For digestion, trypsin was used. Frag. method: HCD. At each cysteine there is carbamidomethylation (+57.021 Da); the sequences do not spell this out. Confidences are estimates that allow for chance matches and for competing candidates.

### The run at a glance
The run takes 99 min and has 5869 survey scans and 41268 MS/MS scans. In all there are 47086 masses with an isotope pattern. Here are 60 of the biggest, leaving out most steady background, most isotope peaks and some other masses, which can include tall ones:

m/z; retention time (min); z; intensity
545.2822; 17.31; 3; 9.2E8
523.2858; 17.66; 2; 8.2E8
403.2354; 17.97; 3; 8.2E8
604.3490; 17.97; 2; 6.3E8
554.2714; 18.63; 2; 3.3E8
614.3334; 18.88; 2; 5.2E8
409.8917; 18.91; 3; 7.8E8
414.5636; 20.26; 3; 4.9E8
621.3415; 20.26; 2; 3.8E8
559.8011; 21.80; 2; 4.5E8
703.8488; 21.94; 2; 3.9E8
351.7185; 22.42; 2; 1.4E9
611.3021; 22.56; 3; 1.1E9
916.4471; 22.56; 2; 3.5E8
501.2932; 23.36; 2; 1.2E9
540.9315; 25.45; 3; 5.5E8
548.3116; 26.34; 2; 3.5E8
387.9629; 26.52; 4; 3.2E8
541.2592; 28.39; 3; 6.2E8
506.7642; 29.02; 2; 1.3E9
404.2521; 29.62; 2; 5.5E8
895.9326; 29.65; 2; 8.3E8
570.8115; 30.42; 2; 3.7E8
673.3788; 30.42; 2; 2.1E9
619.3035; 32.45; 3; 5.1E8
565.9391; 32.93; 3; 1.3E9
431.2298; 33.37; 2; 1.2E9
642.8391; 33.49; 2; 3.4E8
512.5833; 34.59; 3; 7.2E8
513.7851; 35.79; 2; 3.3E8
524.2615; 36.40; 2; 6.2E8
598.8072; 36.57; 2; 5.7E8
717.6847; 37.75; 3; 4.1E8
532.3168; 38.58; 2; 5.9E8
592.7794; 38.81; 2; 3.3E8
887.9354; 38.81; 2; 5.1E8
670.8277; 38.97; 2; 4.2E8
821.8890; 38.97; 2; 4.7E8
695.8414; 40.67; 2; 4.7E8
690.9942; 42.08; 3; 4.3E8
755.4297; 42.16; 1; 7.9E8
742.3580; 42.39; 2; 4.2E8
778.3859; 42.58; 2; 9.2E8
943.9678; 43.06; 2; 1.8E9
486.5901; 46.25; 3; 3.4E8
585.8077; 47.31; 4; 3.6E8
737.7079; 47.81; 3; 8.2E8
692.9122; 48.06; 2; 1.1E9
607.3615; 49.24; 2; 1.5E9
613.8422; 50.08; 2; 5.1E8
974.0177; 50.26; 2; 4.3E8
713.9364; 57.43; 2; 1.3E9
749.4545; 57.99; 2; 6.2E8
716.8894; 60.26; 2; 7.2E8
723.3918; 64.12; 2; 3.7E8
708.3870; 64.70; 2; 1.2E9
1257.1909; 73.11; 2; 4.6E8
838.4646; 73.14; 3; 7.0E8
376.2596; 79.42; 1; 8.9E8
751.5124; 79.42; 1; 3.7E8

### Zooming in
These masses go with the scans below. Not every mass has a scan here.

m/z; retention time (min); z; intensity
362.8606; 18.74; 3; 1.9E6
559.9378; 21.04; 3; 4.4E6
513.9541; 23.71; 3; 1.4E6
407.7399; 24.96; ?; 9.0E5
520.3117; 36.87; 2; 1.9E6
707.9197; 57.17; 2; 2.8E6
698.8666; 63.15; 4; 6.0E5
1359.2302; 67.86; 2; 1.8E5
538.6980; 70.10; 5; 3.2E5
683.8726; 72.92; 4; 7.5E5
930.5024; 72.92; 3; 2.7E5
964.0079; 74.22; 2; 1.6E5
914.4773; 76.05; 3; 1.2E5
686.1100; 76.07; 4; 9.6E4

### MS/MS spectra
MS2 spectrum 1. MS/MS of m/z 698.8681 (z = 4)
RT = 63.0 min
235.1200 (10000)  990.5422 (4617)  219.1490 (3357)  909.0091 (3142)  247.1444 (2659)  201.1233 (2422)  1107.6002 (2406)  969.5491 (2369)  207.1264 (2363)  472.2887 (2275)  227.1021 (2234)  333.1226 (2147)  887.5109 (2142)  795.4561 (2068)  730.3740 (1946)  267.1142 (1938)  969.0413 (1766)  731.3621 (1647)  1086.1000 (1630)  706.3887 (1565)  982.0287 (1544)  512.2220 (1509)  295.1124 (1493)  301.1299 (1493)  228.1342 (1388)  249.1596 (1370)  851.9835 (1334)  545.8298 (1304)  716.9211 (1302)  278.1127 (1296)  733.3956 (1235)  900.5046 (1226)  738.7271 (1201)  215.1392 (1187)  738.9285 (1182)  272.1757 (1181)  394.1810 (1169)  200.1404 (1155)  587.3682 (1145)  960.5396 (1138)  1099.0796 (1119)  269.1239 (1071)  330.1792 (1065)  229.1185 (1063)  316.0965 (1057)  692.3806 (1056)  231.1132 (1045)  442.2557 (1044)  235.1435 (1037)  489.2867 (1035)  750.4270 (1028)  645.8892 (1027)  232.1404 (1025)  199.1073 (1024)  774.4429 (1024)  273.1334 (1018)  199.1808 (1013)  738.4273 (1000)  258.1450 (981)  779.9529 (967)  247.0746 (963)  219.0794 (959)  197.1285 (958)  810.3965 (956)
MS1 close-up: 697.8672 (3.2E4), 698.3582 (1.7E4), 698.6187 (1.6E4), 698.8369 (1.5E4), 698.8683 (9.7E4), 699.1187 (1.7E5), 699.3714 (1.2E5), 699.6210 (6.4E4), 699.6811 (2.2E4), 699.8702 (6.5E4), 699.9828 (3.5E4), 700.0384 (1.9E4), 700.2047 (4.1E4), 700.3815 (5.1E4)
Annotation: 990.5422 is y17++ | 909.0091 is y16++ | 1107.6002 is y19++ | 333.1226 is b3 | 795.4561 is y14++ | 706.3887 is y18+++ | 982.0287 is y17-NH3++ | 851.9835 is y15++ | 545.8298 is y9++ | 900.5046 is y16-NH3++ | 738.7271 is y19+++ | 738.9285 is y13++ 13C | 272.1757 is y7+++ | 394.1810 is internal M(ox)FV | 960.5396 is y8-NH3 | 1099.0796 is y19-NH3++ | 269.1239 is b3-CH4SO | 316.0965 is b3-NH3 | 442.2557 is y4-NH3 | 489.2867 is y8++ | 645.8892 is y11++ | 738.4273 is y13++
Suggested sequence: NAM(ox)FVPHYNLNANSIIYALK(carb)GRAR
Match probability: 40%
Alternatives: NAM(ox)FVPHYNLNANSILYALK(carb)GRAR - 40%
I/L variants: identical fragment masses.

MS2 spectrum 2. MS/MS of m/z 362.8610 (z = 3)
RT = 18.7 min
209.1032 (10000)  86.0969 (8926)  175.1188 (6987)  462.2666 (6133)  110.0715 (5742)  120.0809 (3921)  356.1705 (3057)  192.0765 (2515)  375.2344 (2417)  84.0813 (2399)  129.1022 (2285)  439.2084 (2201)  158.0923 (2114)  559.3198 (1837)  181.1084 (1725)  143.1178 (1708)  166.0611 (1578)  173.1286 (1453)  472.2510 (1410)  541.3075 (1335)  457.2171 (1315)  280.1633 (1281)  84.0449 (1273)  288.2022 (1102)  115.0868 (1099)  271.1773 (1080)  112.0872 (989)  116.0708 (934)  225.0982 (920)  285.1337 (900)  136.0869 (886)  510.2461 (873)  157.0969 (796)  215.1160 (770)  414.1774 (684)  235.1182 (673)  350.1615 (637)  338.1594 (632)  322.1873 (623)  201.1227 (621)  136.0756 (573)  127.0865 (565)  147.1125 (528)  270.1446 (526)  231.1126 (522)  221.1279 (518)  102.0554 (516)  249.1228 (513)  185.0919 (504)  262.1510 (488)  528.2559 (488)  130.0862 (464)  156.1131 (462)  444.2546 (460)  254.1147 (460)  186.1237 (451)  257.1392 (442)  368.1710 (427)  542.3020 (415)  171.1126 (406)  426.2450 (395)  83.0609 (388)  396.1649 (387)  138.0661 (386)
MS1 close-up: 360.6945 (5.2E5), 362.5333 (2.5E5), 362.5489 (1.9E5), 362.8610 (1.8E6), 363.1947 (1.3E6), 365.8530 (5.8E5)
Annotation: 209.1032 is b2 | 86.0969 is Imm-L/I | 175.1188 is y1 | 462.2666 is y4 | 110.0715 is Imm-H | 120.0809 is Imm-F | 356.1705 is b3 | 375.2344 is y3 | 439.2084 is b4-H2O | 158.0923 is y1-NH3 | 559.3198 is y5 | 181.1084 is a2 | 173.1286 is internal SL-CO | 541.3075 is y5-H2O | 457.2171 is b4 | 280.1633 is y5++ | 288.2022 is y2 | 271.1773 is y2-NH3 | 112.0872 is Imm-R-NH3 | 285.1337 is internal HF | 510.2461 is b5-H2O | 157.0969 is internal PS-CO | 338.1594 is b3-H2O | 201.1227 is internal SL | 270.1446 is internal TAP | 231.1126 is internal FT-H2O | 221.1279 is internal FT-CO | 249.1228 is internal FT | 185.0919 is internal PS | 528.2559 is b5 | 444.2546 is y4-H2O | 257.1392 is internal HF-CO
Suggested sequence: AHFTAPSSLR
Match probability: 99%
Alternatives: none

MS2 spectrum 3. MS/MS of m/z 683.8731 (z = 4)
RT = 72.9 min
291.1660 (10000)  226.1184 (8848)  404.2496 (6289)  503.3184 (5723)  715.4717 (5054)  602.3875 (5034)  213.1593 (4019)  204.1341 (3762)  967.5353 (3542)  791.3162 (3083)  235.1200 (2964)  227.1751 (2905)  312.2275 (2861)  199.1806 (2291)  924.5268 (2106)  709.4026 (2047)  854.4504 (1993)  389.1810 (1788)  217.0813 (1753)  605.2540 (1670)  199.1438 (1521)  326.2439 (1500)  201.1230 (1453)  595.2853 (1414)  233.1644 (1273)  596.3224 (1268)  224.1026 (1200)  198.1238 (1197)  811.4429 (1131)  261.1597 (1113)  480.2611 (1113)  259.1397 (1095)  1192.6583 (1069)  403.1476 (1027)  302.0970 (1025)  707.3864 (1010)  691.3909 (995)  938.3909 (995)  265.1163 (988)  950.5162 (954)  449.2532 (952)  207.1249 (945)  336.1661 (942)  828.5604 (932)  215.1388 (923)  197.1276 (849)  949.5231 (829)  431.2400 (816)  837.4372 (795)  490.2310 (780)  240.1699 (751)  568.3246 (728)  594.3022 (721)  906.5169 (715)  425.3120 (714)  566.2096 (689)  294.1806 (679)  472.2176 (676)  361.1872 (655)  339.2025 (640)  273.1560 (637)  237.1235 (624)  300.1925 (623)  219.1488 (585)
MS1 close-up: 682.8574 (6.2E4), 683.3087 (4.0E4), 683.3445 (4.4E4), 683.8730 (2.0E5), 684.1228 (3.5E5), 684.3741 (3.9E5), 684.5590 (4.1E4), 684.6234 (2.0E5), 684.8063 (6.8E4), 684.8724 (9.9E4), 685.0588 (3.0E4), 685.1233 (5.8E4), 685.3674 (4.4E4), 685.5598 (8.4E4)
Annotation: 291.1660 is y3 | 226.1184 is internal PQ | 404.2496 is y4 | 503.3184 is y5 | 715.4717 is y7 | 602.3875 is y6 | 213.1593 is internal LV | 204.1341 is y2 | 967.5353 is b8 | 235.1200 is internal PH | 227.1751 is internal IL | 312.2275 is internal LVV | 199.1806 is internal IL-CO | 709.4026 is internal PHTLFL | 854.4504 is b7 | 389.1810 is internal PQY | 217.0813 is internal TD | 605.2540 is internal PQYTD | 199.1438 is internal VV | 326.2439 is internal ILV | 201.1230 is internal LS | 233.1644 is internal LF-CO | 596.3224 is internal PHTLF | 198.1238 is internal PQ-CO | 261.1597 is internal LF | 259.1397 is b2 | 403.1476 is internal TDAD | 302.0970 is internal DAD | 707.3864 is b6 | 265.1163 is internal YT | 950.5162 is b8-NH3 | 449.2532 is internal PHTL | 207.1249 is internal PH-CO | 336.1661 is internal PHT | 828.5604 is y8 | 215.1388 is internal TL | 197.1276 is internal TL-H2O | 949.5231 is b8-H2O | 490.2310 is internal PQYT | 594.3022 is b5 | 425.3120 is internal ILVV | 339.2025 is internal LPQ | 273.1560 is y3-H2O | 237.1235 is internal YT-CO | 300.1925 is internal VLS
Suggested sequence: SK(carb)PHTLFLPQYTDADFILVVLSGK
Match probability: 75%
Alternatives: (carb)-SKPHTLFLPQYTDADFILVVLSGK - 5%; (carb)-SKPHTIFLPQYTDADFILVVLSGK - 5%

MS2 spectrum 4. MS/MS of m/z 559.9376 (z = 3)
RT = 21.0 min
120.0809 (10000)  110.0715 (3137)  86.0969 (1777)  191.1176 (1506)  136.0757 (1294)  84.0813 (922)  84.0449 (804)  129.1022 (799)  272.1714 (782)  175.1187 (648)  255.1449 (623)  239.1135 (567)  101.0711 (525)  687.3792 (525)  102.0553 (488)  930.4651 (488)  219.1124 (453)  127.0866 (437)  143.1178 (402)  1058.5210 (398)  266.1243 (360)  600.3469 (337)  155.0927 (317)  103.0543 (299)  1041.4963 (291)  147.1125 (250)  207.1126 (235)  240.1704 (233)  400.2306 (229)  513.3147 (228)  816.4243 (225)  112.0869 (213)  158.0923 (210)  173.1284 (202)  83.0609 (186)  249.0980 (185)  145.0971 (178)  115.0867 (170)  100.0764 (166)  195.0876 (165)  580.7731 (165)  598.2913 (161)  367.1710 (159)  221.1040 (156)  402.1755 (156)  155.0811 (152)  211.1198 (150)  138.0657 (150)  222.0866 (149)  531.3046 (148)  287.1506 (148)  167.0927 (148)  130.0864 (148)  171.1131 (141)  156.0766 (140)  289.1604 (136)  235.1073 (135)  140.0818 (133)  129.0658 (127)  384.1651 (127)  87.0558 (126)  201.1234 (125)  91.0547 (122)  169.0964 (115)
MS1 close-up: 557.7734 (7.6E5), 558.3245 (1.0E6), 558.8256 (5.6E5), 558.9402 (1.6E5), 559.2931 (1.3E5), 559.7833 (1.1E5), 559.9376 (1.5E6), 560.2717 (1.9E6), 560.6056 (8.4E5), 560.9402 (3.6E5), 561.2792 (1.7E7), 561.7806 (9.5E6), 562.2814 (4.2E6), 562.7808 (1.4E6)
Annotation: 120.0809 is Imm-F | 110.0715 is Imm-H | 86.0969 is Imm-L/I | 191.1176 is a2 | 136.0757 is Imm-Y | 84.0449 is Imm-E-H2O | 272.1714 is y2 | 175.1187 is y1 | 255.1449 is y2-NH3 | 239.1135 is internal TH | 101.0711 is Imm-Q | 687.3792 is y6 | 102.0553 is Imm-E | 930.4651 is y8 | 219.1124 is b2 | 1058.5210 is y9 | 266.1243 is internal HQ | 600.3469 is y5 | 1041.4963 is y9-NH3 | 207.1126 is internal AY-CO | 400.2306 is y3 | 513.3147 is y4 | 816.4243 is y7 | 112.0869 is Imm-R-NH3 | 158.0923 is y1-NH3 | 173.1284 is internal SL-CO | 598.2913 is y10++ | 367.1710 is internal THQ | 221.1040 is internal TH-H2O | 402.1755 is internal YTH | 211.1198 is internal TH-CO | 235.1073 is internal AY | 384.1651 is internal YTH-H2O | 87.0558 is Imm-N | 201.1234 is internal SL
Suggested sequence: FAYTHQNESSLQPR
Match probability: 99%
Alternatives: none

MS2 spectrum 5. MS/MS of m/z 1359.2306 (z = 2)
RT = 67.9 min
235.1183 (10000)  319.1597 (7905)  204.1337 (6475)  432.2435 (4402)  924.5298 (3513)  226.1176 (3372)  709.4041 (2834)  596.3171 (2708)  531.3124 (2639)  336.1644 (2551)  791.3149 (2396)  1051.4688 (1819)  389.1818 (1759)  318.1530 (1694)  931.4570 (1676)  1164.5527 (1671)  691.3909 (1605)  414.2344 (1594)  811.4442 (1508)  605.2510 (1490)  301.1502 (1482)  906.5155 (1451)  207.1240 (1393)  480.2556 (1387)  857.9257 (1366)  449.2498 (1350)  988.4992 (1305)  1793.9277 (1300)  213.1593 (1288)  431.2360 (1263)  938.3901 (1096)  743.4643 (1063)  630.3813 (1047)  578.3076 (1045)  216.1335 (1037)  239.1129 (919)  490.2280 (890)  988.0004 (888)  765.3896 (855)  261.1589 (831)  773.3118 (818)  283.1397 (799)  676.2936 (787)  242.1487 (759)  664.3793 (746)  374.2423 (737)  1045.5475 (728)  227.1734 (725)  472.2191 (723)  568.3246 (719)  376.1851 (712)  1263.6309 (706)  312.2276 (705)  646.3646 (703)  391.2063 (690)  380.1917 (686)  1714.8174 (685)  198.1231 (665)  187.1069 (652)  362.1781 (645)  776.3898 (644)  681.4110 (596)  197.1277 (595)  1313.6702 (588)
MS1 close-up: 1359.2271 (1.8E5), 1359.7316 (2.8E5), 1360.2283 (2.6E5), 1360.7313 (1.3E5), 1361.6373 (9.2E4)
Annotation: 319.1597 is y3 | 432.2435 is y4 | 924.5298 is b8 | 709.4041 is internal PHTLFL | 596.3171 is internal PHTLF | 531.3124 is y5 | 336.1644 is internal PHT | 389.1818 is internal PQY | 318.1530 is internal PHT-H2O | 931.4570 is b16++ | 414.2344 is y4-H2O | 811.4442 is b7 | 605.2510 is internal PQYTD | 301.1502 is y3-H2O | 906.5155 is b8-H2O | 857.9257 is b15++ | 449.2498 is internal PHTL | 988.4992 is b17++ 13C | 1793.9277 is y16 | 743.4643 is y7 | 630.3813 is y6 | 216.1335 is b2 | 490.2280 is internal PQYT | 988.0004 is b17++ | 676.2936 is internal PQYTDA | 664.3793 is b6 | 374.2423 is internal LFL | 376.1851 is internal DFI | 312.2276 is internal LVV | 646.3646 is b6-H2O | 198.1231 is b2-H2O
Suggested sequence: SKPHTLFLPQYTDADFILVVLSGK(fo)
Match probability: 80%
Alternatives: SKPHTLFLPQYTDADFILVVLS(fo)GK - 5%; SKPHTIFLPQYTDADFILVVLS(fo)GK - 5%

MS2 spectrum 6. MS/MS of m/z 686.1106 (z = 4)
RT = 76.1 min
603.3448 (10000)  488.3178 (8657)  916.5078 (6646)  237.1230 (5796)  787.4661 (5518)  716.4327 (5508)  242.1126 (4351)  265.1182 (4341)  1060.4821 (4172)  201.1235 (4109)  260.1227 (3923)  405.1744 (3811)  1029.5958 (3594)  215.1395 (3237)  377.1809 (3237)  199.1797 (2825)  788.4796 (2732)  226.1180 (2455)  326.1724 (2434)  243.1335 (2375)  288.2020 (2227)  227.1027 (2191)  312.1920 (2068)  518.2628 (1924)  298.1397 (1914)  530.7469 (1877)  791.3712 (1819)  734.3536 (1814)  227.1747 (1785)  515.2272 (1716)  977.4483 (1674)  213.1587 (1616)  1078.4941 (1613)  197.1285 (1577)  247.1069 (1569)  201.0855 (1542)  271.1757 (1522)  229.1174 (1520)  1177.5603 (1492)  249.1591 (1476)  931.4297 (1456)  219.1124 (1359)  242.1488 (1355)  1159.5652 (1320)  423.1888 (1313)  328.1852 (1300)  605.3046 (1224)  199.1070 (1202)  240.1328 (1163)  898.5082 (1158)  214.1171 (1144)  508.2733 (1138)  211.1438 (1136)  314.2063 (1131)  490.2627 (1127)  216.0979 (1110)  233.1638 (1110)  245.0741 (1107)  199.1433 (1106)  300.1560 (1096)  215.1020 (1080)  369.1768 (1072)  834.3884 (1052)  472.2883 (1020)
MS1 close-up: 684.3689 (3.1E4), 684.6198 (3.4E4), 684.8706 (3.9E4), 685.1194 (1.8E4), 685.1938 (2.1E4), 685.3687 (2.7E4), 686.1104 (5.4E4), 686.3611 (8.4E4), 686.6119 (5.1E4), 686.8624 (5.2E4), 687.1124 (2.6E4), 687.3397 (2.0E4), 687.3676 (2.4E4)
Annotation: 603.3448 is y5 | 488.3178 is y4 | 916.5078 is y8 | 787.4661 is y7 | 716.4327 is y6 | 242.1126 is b3-H2O | 260.1227 is b3 | 405.1744 is b4-H2O | 1029.5958 is y9 | 326.1724 is internal PEV | 288.2020 is y2 | 518.2628 is b5-H2O | 271.1757 is y2-NH3 | 242.1488 is internal VAA | 423.1888 is b4 | 605.3046 is internal PEVAAH | 314.2063 is internal TVI | 300.1560 is internal EVA
Suggested sequence: SATYLPEVAAHEGWTVIEAIDSLIR
Match probability: 90%
Alternatives: none

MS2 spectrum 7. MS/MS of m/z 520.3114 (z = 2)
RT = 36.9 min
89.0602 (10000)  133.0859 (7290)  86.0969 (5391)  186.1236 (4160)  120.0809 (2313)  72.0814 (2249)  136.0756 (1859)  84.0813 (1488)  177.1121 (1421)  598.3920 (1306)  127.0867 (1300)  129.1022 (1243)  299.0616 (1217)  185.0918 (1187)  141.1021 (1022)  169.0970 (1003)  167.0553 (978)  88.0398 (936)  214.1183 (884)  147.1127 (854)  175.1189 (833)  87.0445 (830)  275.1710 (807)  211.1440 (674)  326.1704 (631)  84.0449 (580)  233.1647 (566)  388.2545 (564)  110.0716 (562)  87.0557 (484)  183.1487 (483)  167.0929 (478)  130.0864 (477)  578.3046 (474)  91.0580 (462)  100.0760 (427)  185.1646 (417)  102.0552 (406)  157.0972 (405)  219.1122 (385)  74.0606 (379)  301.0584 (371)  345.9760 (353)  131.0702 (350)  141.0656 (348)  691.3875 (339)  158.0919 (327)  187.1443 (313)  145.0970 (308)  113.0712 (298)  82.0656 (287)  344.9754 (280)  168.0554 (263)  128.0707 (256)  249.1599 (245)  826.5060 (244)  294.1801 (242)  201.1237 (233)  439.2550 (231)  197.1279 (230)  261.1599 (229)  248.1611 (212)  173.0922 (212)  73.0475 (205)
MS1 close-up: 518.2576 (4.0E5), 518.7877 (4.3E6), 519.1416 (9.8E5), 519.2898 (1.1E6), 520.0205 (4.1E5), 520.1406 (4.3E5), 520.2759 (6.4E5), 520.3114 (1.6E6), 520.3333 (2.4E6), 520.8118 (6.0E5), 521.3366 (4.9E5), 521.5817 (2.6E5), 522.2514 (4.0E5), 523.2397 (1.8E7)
Annotation: 86.0969 is Imm-L/I | 186.1236 is a2 | 72.0814 is Imm-V | 84.0813 is Imm-K-NH3 | 598.3920 is y6 | 129.1022 is y1-H2O | 88.0398 is Imm-D | 214.1183 is b2 | 147.1127 is y1 | 275.1710 is y3 | 326.1704 is internal IDP | 388.2545 is y4 | 87.0557 is a1 | 130.0864 is y1-NH3 | 826.5060 is y8 | 201.1237 is y2-NH3 | 439.2550 is internal IDPL
Suggested sequence: NVIDPLIGAK
Match probability: 99%
Alternatives: none

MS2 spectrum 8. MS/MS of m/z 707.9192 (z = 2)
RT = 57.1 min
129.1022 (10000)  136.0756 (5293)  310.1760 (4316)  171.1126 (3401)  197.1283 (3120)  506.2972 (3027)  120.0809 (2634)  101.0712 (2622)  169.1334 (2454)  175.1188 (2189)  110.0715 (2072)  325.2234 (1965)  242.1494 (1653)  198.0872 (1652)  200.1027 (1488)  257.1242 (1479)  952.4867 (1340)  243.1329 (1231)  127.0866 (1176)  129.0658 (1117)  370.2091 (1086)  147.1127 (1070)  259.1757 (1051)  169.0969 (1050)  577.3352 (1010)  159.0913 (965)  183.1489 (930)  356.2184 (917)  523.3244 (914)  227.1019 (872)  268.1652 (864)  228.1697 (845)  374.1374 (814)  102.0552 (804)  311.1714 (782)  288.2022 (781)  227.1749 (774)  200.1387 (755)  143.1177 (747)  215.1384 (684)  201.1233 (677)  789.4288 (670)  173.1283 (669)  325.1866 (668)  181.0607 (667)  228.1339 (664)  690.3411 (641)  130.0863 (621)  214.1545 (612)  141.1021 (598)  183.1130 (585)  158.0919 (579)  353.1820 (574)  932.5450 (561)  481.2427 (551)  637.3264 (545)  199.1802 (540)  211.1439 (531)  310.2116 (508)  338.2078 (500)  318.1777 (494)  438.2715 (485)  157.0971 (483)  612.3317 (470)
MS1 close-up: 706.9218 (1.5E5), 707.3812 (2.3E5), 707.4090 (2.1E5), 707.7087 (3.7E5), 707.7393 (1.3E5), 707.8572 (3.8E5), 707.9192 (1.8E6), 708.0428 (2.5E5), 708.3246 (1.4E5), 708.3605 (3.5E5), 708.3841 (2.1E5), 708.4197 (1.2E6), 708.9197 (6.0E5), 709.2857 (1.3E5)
Annotation: 136.0756 is Imm-Y | 310.1760 is y2 | 171.1126 is b2 | 506.2972 is y4 | 101.0712 is Imm-Q | 325.2234 is internal PVK | 242.1494 is b3 | 257.1242 is internal GAQ | 370.2091 is b4 | 577.3352 is y5 | 356.2184 is internal LEI | 268.1652 is internal APV | 102.0552 is Imm-E | 143.1177 is a2 | 214.1545 is a3 | 353.1820 is b4-NH3 | 932.5450 is y8 | 338.2078 is internal LEI-H2O | 612.3317 is b6
Suggested sequence: LGAQLEILAPVKY
Match probability: 99%
Alternatives: none

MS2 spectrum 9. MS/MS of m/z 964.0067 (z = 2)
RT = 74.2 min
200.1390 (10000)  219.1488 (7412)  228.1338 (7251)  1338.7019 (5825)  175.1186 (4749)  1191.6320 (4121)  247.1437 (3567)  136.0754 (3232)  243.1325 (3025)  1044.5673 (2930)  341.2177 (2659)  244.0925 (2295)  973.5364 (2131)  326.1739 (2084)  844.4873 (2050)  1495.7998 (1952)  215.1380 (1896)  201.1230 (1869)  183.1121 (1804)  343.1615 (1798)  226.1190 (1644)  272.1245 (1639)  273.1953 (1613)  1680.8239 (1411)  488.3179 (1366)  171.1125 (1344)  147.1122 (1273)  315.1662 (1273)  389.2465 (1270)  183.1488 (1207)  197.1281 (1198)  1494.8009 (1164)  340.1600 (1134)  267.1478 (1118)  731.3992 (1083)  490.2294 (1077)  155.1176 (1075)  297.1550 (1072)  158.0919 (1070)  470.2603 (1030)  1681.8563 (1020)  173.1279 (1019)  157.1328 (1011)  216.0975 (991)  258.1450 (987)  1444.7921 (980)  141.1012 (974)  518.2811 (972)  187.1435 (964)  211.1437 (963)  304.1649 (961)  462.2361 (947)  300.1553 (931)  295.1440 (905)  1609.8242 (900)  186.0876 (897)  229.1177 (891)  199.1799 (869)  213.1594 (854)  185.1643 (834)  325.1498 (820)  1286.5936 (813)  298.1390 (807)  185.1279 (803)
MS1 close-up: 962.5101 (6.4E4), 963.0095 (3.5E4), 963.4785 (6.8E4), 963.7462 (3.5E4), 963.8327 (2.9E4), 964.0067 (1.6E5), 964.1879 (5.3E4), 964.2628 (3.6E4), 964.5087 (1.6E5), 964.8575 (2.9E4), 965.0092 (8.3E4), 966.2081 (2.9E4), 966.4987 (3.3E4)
Annotation: 219.1488 is a2 | 1338.7019 is y11 | 175.1186 is y1 | 1191.6320 is y10 | 247.1437 is b2 | 1044.5673 is y9 | 244.0925 is internal ADG | 973.5364 is y8 | 844.4873 is y7 | 1495.7998 is y13 13C | 343.1615 is internal NEV | 272.1245 is internal DGV | 488.3179 is y4 | 389.2465 is y3 | 1494.8009 is y13 | 731.3992 is y6 | 490.2294 is b5 | 158.0919 is y1-NH3 | 304.1649 is internal GVF | 462.2361 is a5 | 1609.8242 is y14 | 325.1498 is internal NEV-H2O
Suggested sequence: FVADGVFFAELNEVLTR
Match probability: 99%
Alternatives: none

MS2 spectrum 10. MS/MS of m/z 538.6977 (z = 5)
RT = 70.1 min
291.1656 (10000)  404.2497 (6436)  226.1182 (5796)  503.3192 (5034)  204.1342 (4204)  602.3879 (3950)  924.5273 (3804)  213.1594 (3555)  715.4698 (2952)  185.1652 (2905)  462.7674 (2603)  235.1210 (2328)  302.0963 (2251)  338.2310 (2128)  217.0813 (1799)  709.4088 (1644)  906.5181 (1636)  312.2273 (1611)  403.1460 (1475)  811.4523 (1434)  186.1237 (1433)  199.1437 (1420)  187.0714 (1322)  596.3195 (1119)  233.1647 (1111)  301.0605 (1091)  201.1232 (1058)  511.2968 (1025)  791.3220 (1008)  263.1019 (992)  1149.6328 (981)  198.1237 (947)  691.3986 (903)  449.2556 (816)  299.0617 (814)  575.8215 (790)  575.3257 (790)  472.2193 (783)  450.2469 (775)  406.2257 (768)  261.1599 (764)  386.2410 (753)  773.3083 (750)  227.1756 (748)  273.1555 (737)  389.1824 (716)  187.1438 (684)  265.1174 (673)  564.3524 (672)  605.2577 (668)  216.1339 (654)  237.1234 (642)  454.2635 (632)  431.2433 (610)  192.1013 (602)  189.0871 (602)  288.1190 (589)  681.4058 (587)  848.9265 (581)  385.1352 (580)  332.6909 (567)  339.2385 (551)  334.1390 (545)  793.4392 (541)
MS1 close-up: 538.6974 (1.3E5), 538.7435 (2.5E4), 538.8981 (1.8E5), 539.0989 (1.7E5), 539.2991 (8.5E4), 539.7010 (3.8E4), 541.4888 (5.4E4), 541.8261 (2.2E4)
Annotation: 291.1656 is y3 | 404.2497 is y4 | 226.1182 is internal PQ | 503.3192 is y5 | 204.1342 is y2 | 602.3879 is y6 | 924.5273 is b8 | 213.1594 is internal LV | 715.4698 is y7 | 185.1652 is internal LV-CO | 462.7674 is b8++ | 302.0963 is internal DAD | 217.0813 is internal TD | 906.5181 is b8-H2O | 312.2273 is internal LVV | 403.1460 is internal TDAD | 811.4523 is b7 | 186.1237 is y2-H2O | 199.1437 is internal VV | 187.0714 is internal DA | 596.3195 is internal PHTLF | 233.1647 is internal LF-CO | 201.1232 is internal LS | 511.2968 is b9++ | 263.1019 is internal DF | 1149.6328 is b10 | 198.1237 is b2-H2O | 575.3257 is b10++ | 450.2469 is b4 | 406.2257 is b7++ | 261.1599 is internal LF | 386.2410 is y4-H2O | 227.1756 is internal IL | 273.1555 is y3-H2O | 389.1824 is internal PQY | 265.1174 is internal YT | 605.2577 is internal PQYTD | 216.1339 is b2 | 237.1234 is internal YT-CO | 189.0871 is internal TD-CO | 288.1190 is internal TDA | 848.9265 is b15-H2O++ | 332.6909 is b6++ | 334.1390 is internal ADF | 793.4392 is b7-H2O
Suggested sequence: SKPHTLFLPQYTDADFILVVLSGK
Match probability: 50%
Alternatives: SKPHTIFLPQYTDADFILVVLSGK - 50%
I/L variants: identical fragment masses.

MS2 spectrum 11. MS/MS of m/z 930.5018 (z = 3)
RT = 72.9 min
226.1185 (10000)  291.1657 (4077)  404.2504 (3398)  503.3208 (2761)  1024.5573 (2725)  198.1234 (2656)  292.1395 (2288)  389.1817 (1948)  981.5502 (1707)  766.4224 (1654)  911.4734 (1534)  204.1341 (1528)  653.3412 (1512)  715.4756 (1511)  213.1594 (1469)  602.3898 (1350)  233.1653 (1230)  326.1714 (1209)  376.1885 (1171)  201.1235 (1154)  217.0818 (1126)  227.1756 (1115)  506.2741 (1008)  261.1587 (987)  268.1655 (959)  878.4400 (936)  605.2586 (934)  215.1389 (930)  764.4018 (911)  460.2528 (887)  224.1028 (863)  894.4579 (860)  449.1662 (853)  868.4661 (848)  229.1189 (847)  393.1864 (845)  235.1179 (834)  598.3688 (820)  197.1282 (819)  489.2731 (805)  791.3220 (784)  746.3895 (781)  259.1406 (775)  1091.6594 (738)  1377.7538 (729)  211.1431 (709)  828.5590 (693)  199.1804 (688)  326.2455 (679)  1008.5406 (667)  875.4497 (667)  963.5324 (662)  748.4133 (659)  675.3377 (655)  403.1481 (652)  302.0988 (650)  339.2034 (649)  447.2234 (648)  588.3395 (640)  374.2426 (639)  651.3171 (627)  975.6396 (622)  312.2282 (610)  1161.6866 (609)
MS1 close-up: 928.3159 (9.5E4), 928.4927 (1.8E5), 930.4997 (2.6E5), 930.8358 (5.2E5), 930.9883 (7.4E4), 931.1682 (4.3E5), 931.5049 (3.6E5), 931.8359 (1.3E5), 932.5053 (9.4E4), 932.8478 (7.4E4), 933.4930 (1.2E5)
Annotation: 291.1657 is y3 | 404.2504 is y4 | 503.3208 is y5 | 1024.5573 is b8 | 389.1817 is internal PQY | 911.4734 is b7 | 204.1341 is y2 | 715.4756 is y7 | 602.3898 is y6 | 376.1885 is internal DFI | 605.2586 is internal PQYTD | 764.4018 is b6 | 449.1662 is internal DADF | 489.2731 is internal DFIL | 746.3895 is b6-H2O | 1377.7538 is y13 | 828.5590 is y8 | 326.2455 is internal ILV | 403.1481 is internal TDAD | 302.0988 is internal DAD | 339.2034 is internal LPQ | 447.2234 is b7-H2O++ | 374.2426 is internal LFL | 651.3171 is b5 | 975.6396 is y9 | 312.2282 is internal LVV | 1161.6866 is y11
Suggested sequence: SK(succ)PHTLFLPQYTDADFILVVLSGK
Match probability: 45%
Alternatives: SK(succ)PHTIFLPQYTDADFILVVLSGK - 45%
I/L variants: identical fragment masses.

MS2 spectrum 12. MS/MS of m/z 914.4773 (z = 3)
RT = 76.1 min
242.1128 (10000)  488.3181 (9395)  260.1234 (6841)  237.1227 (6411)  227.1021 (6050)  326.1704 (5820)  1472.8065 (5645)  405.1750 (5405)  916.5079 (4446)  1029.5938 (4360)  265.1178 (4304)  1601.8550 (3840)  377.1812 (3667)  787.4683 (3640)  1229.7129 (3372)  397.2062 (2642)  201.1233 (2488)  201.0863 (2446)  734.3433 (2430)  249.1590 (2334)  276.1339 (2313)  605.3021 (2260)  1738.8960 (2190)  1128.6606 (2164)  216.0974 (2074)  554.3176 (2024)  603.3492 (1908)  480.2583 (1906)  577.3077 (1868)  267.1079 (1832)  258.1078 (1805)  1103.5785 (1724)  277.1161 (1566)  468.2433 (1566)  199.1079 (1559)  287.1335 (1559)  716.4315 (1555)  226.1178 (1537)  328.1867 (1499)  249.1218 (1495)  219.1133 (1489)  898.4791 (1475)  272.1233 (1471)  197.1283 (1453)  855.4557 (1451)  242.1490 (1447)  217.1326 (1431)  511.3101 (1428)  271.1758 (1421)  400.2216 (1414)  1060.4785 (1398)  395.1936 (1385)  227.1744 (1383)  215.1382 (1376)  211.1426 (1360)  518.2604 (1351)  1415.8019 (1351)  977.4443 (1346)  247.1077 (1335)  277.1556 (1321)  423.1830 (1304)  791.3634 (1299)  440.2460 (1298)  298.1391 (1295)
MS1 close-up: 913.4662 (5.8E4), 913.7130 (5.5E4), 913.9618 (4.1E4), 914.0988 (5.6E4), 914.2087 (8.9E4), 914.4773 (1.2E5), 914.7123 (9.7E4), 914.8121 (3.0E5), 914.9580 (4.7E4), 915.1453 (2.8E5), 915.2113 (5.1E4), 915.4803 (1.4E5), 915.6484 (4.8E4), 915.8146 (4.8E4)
Same neutral mass as scan 6, in a different charge state and at about the same time. The peaks in common include that scan's b3, b4, y4, y5, y6, y7, y8 and y9.
Annotation: 242.1128 is b3-H2O | 488.3181 is y4 | 260.1234 is b3 | 237.1227 is internal TY-CO | 227.1021 is internal PE | 326.1704 is internal PEV | 1472.8065 is y13 | 405.1750 is b4-H2O | 916.5079 is y8 | 1029.5938 is y9 | 265.1178 is internal TY | 1601.8550 is y14 | 787.4683 is y7 | 1229.7129 is y11 | 397.2062 is internal PEVA | 201.1233 is internal TV | 201.0863 is internal EA | 249.1590 is internal YL-CO | 605.3021 is internal PEVAAH | 1738.8960 is y15 | 1128.6606 is y10 | 603.3492 is y5 | 267.1079 is internal HE | 1103.5785 is y20++ | 468.2433 is internal PEVAA | 199.1079 is internal PE-CO | 716.4315 is y6 | 242.1490 is internal VAA | 271.1758 is y2-NH3 | 395.1936 is a4 | 227.1744 is internal LI | 211.1426 is internal LP | 518.2604 is b5-H2O | 1415.8019 is y12 | 247.1077 is internal TY-H2O | 277.1556 is internal YL | 423.1830 is b4
Suggested sequence: SATYLPEVAAHEGWTVIEAIDSLIR
Match probability: 99%
Alternatives: none

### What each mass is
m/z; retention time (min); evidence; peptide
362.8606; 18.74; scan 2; AHFTAPSSLR
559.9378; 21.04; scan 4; FAYTHQNESSLQPR
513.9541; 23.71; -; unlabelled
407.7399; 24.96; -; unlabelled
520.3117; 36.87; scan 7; NVIDPLIGAK
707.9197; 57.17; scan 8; LGAQLEILAPVKY
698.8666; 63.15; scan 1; NAM(ox)FVPHYNLNANSIIYALK(carb)GRAR (I or L uncertain)
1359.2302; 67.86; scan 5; SKPHTLFLPQYTDADFILVVLSGK(fo) (site uncertain)
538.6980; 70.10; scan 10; SKPHTLFLPQYTDADFILVVLSGK (I or L uncertain)
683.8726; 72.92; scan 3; SK(carb)PHTLFLPQYTDADFILVVLSGK (site uncertain)
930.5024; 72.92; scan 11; SK(succ)PHTLFLPQYTDADFILVVLSGK (I or L uncertain)
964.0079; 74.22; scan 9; FVADGVFFAELNEVLTR
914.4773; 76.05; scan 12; SATYLPEVAAHEGWTVIEAIDSLIR
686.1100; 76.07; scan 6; SATYLPEVAAHEGWTVIEAIDSLIR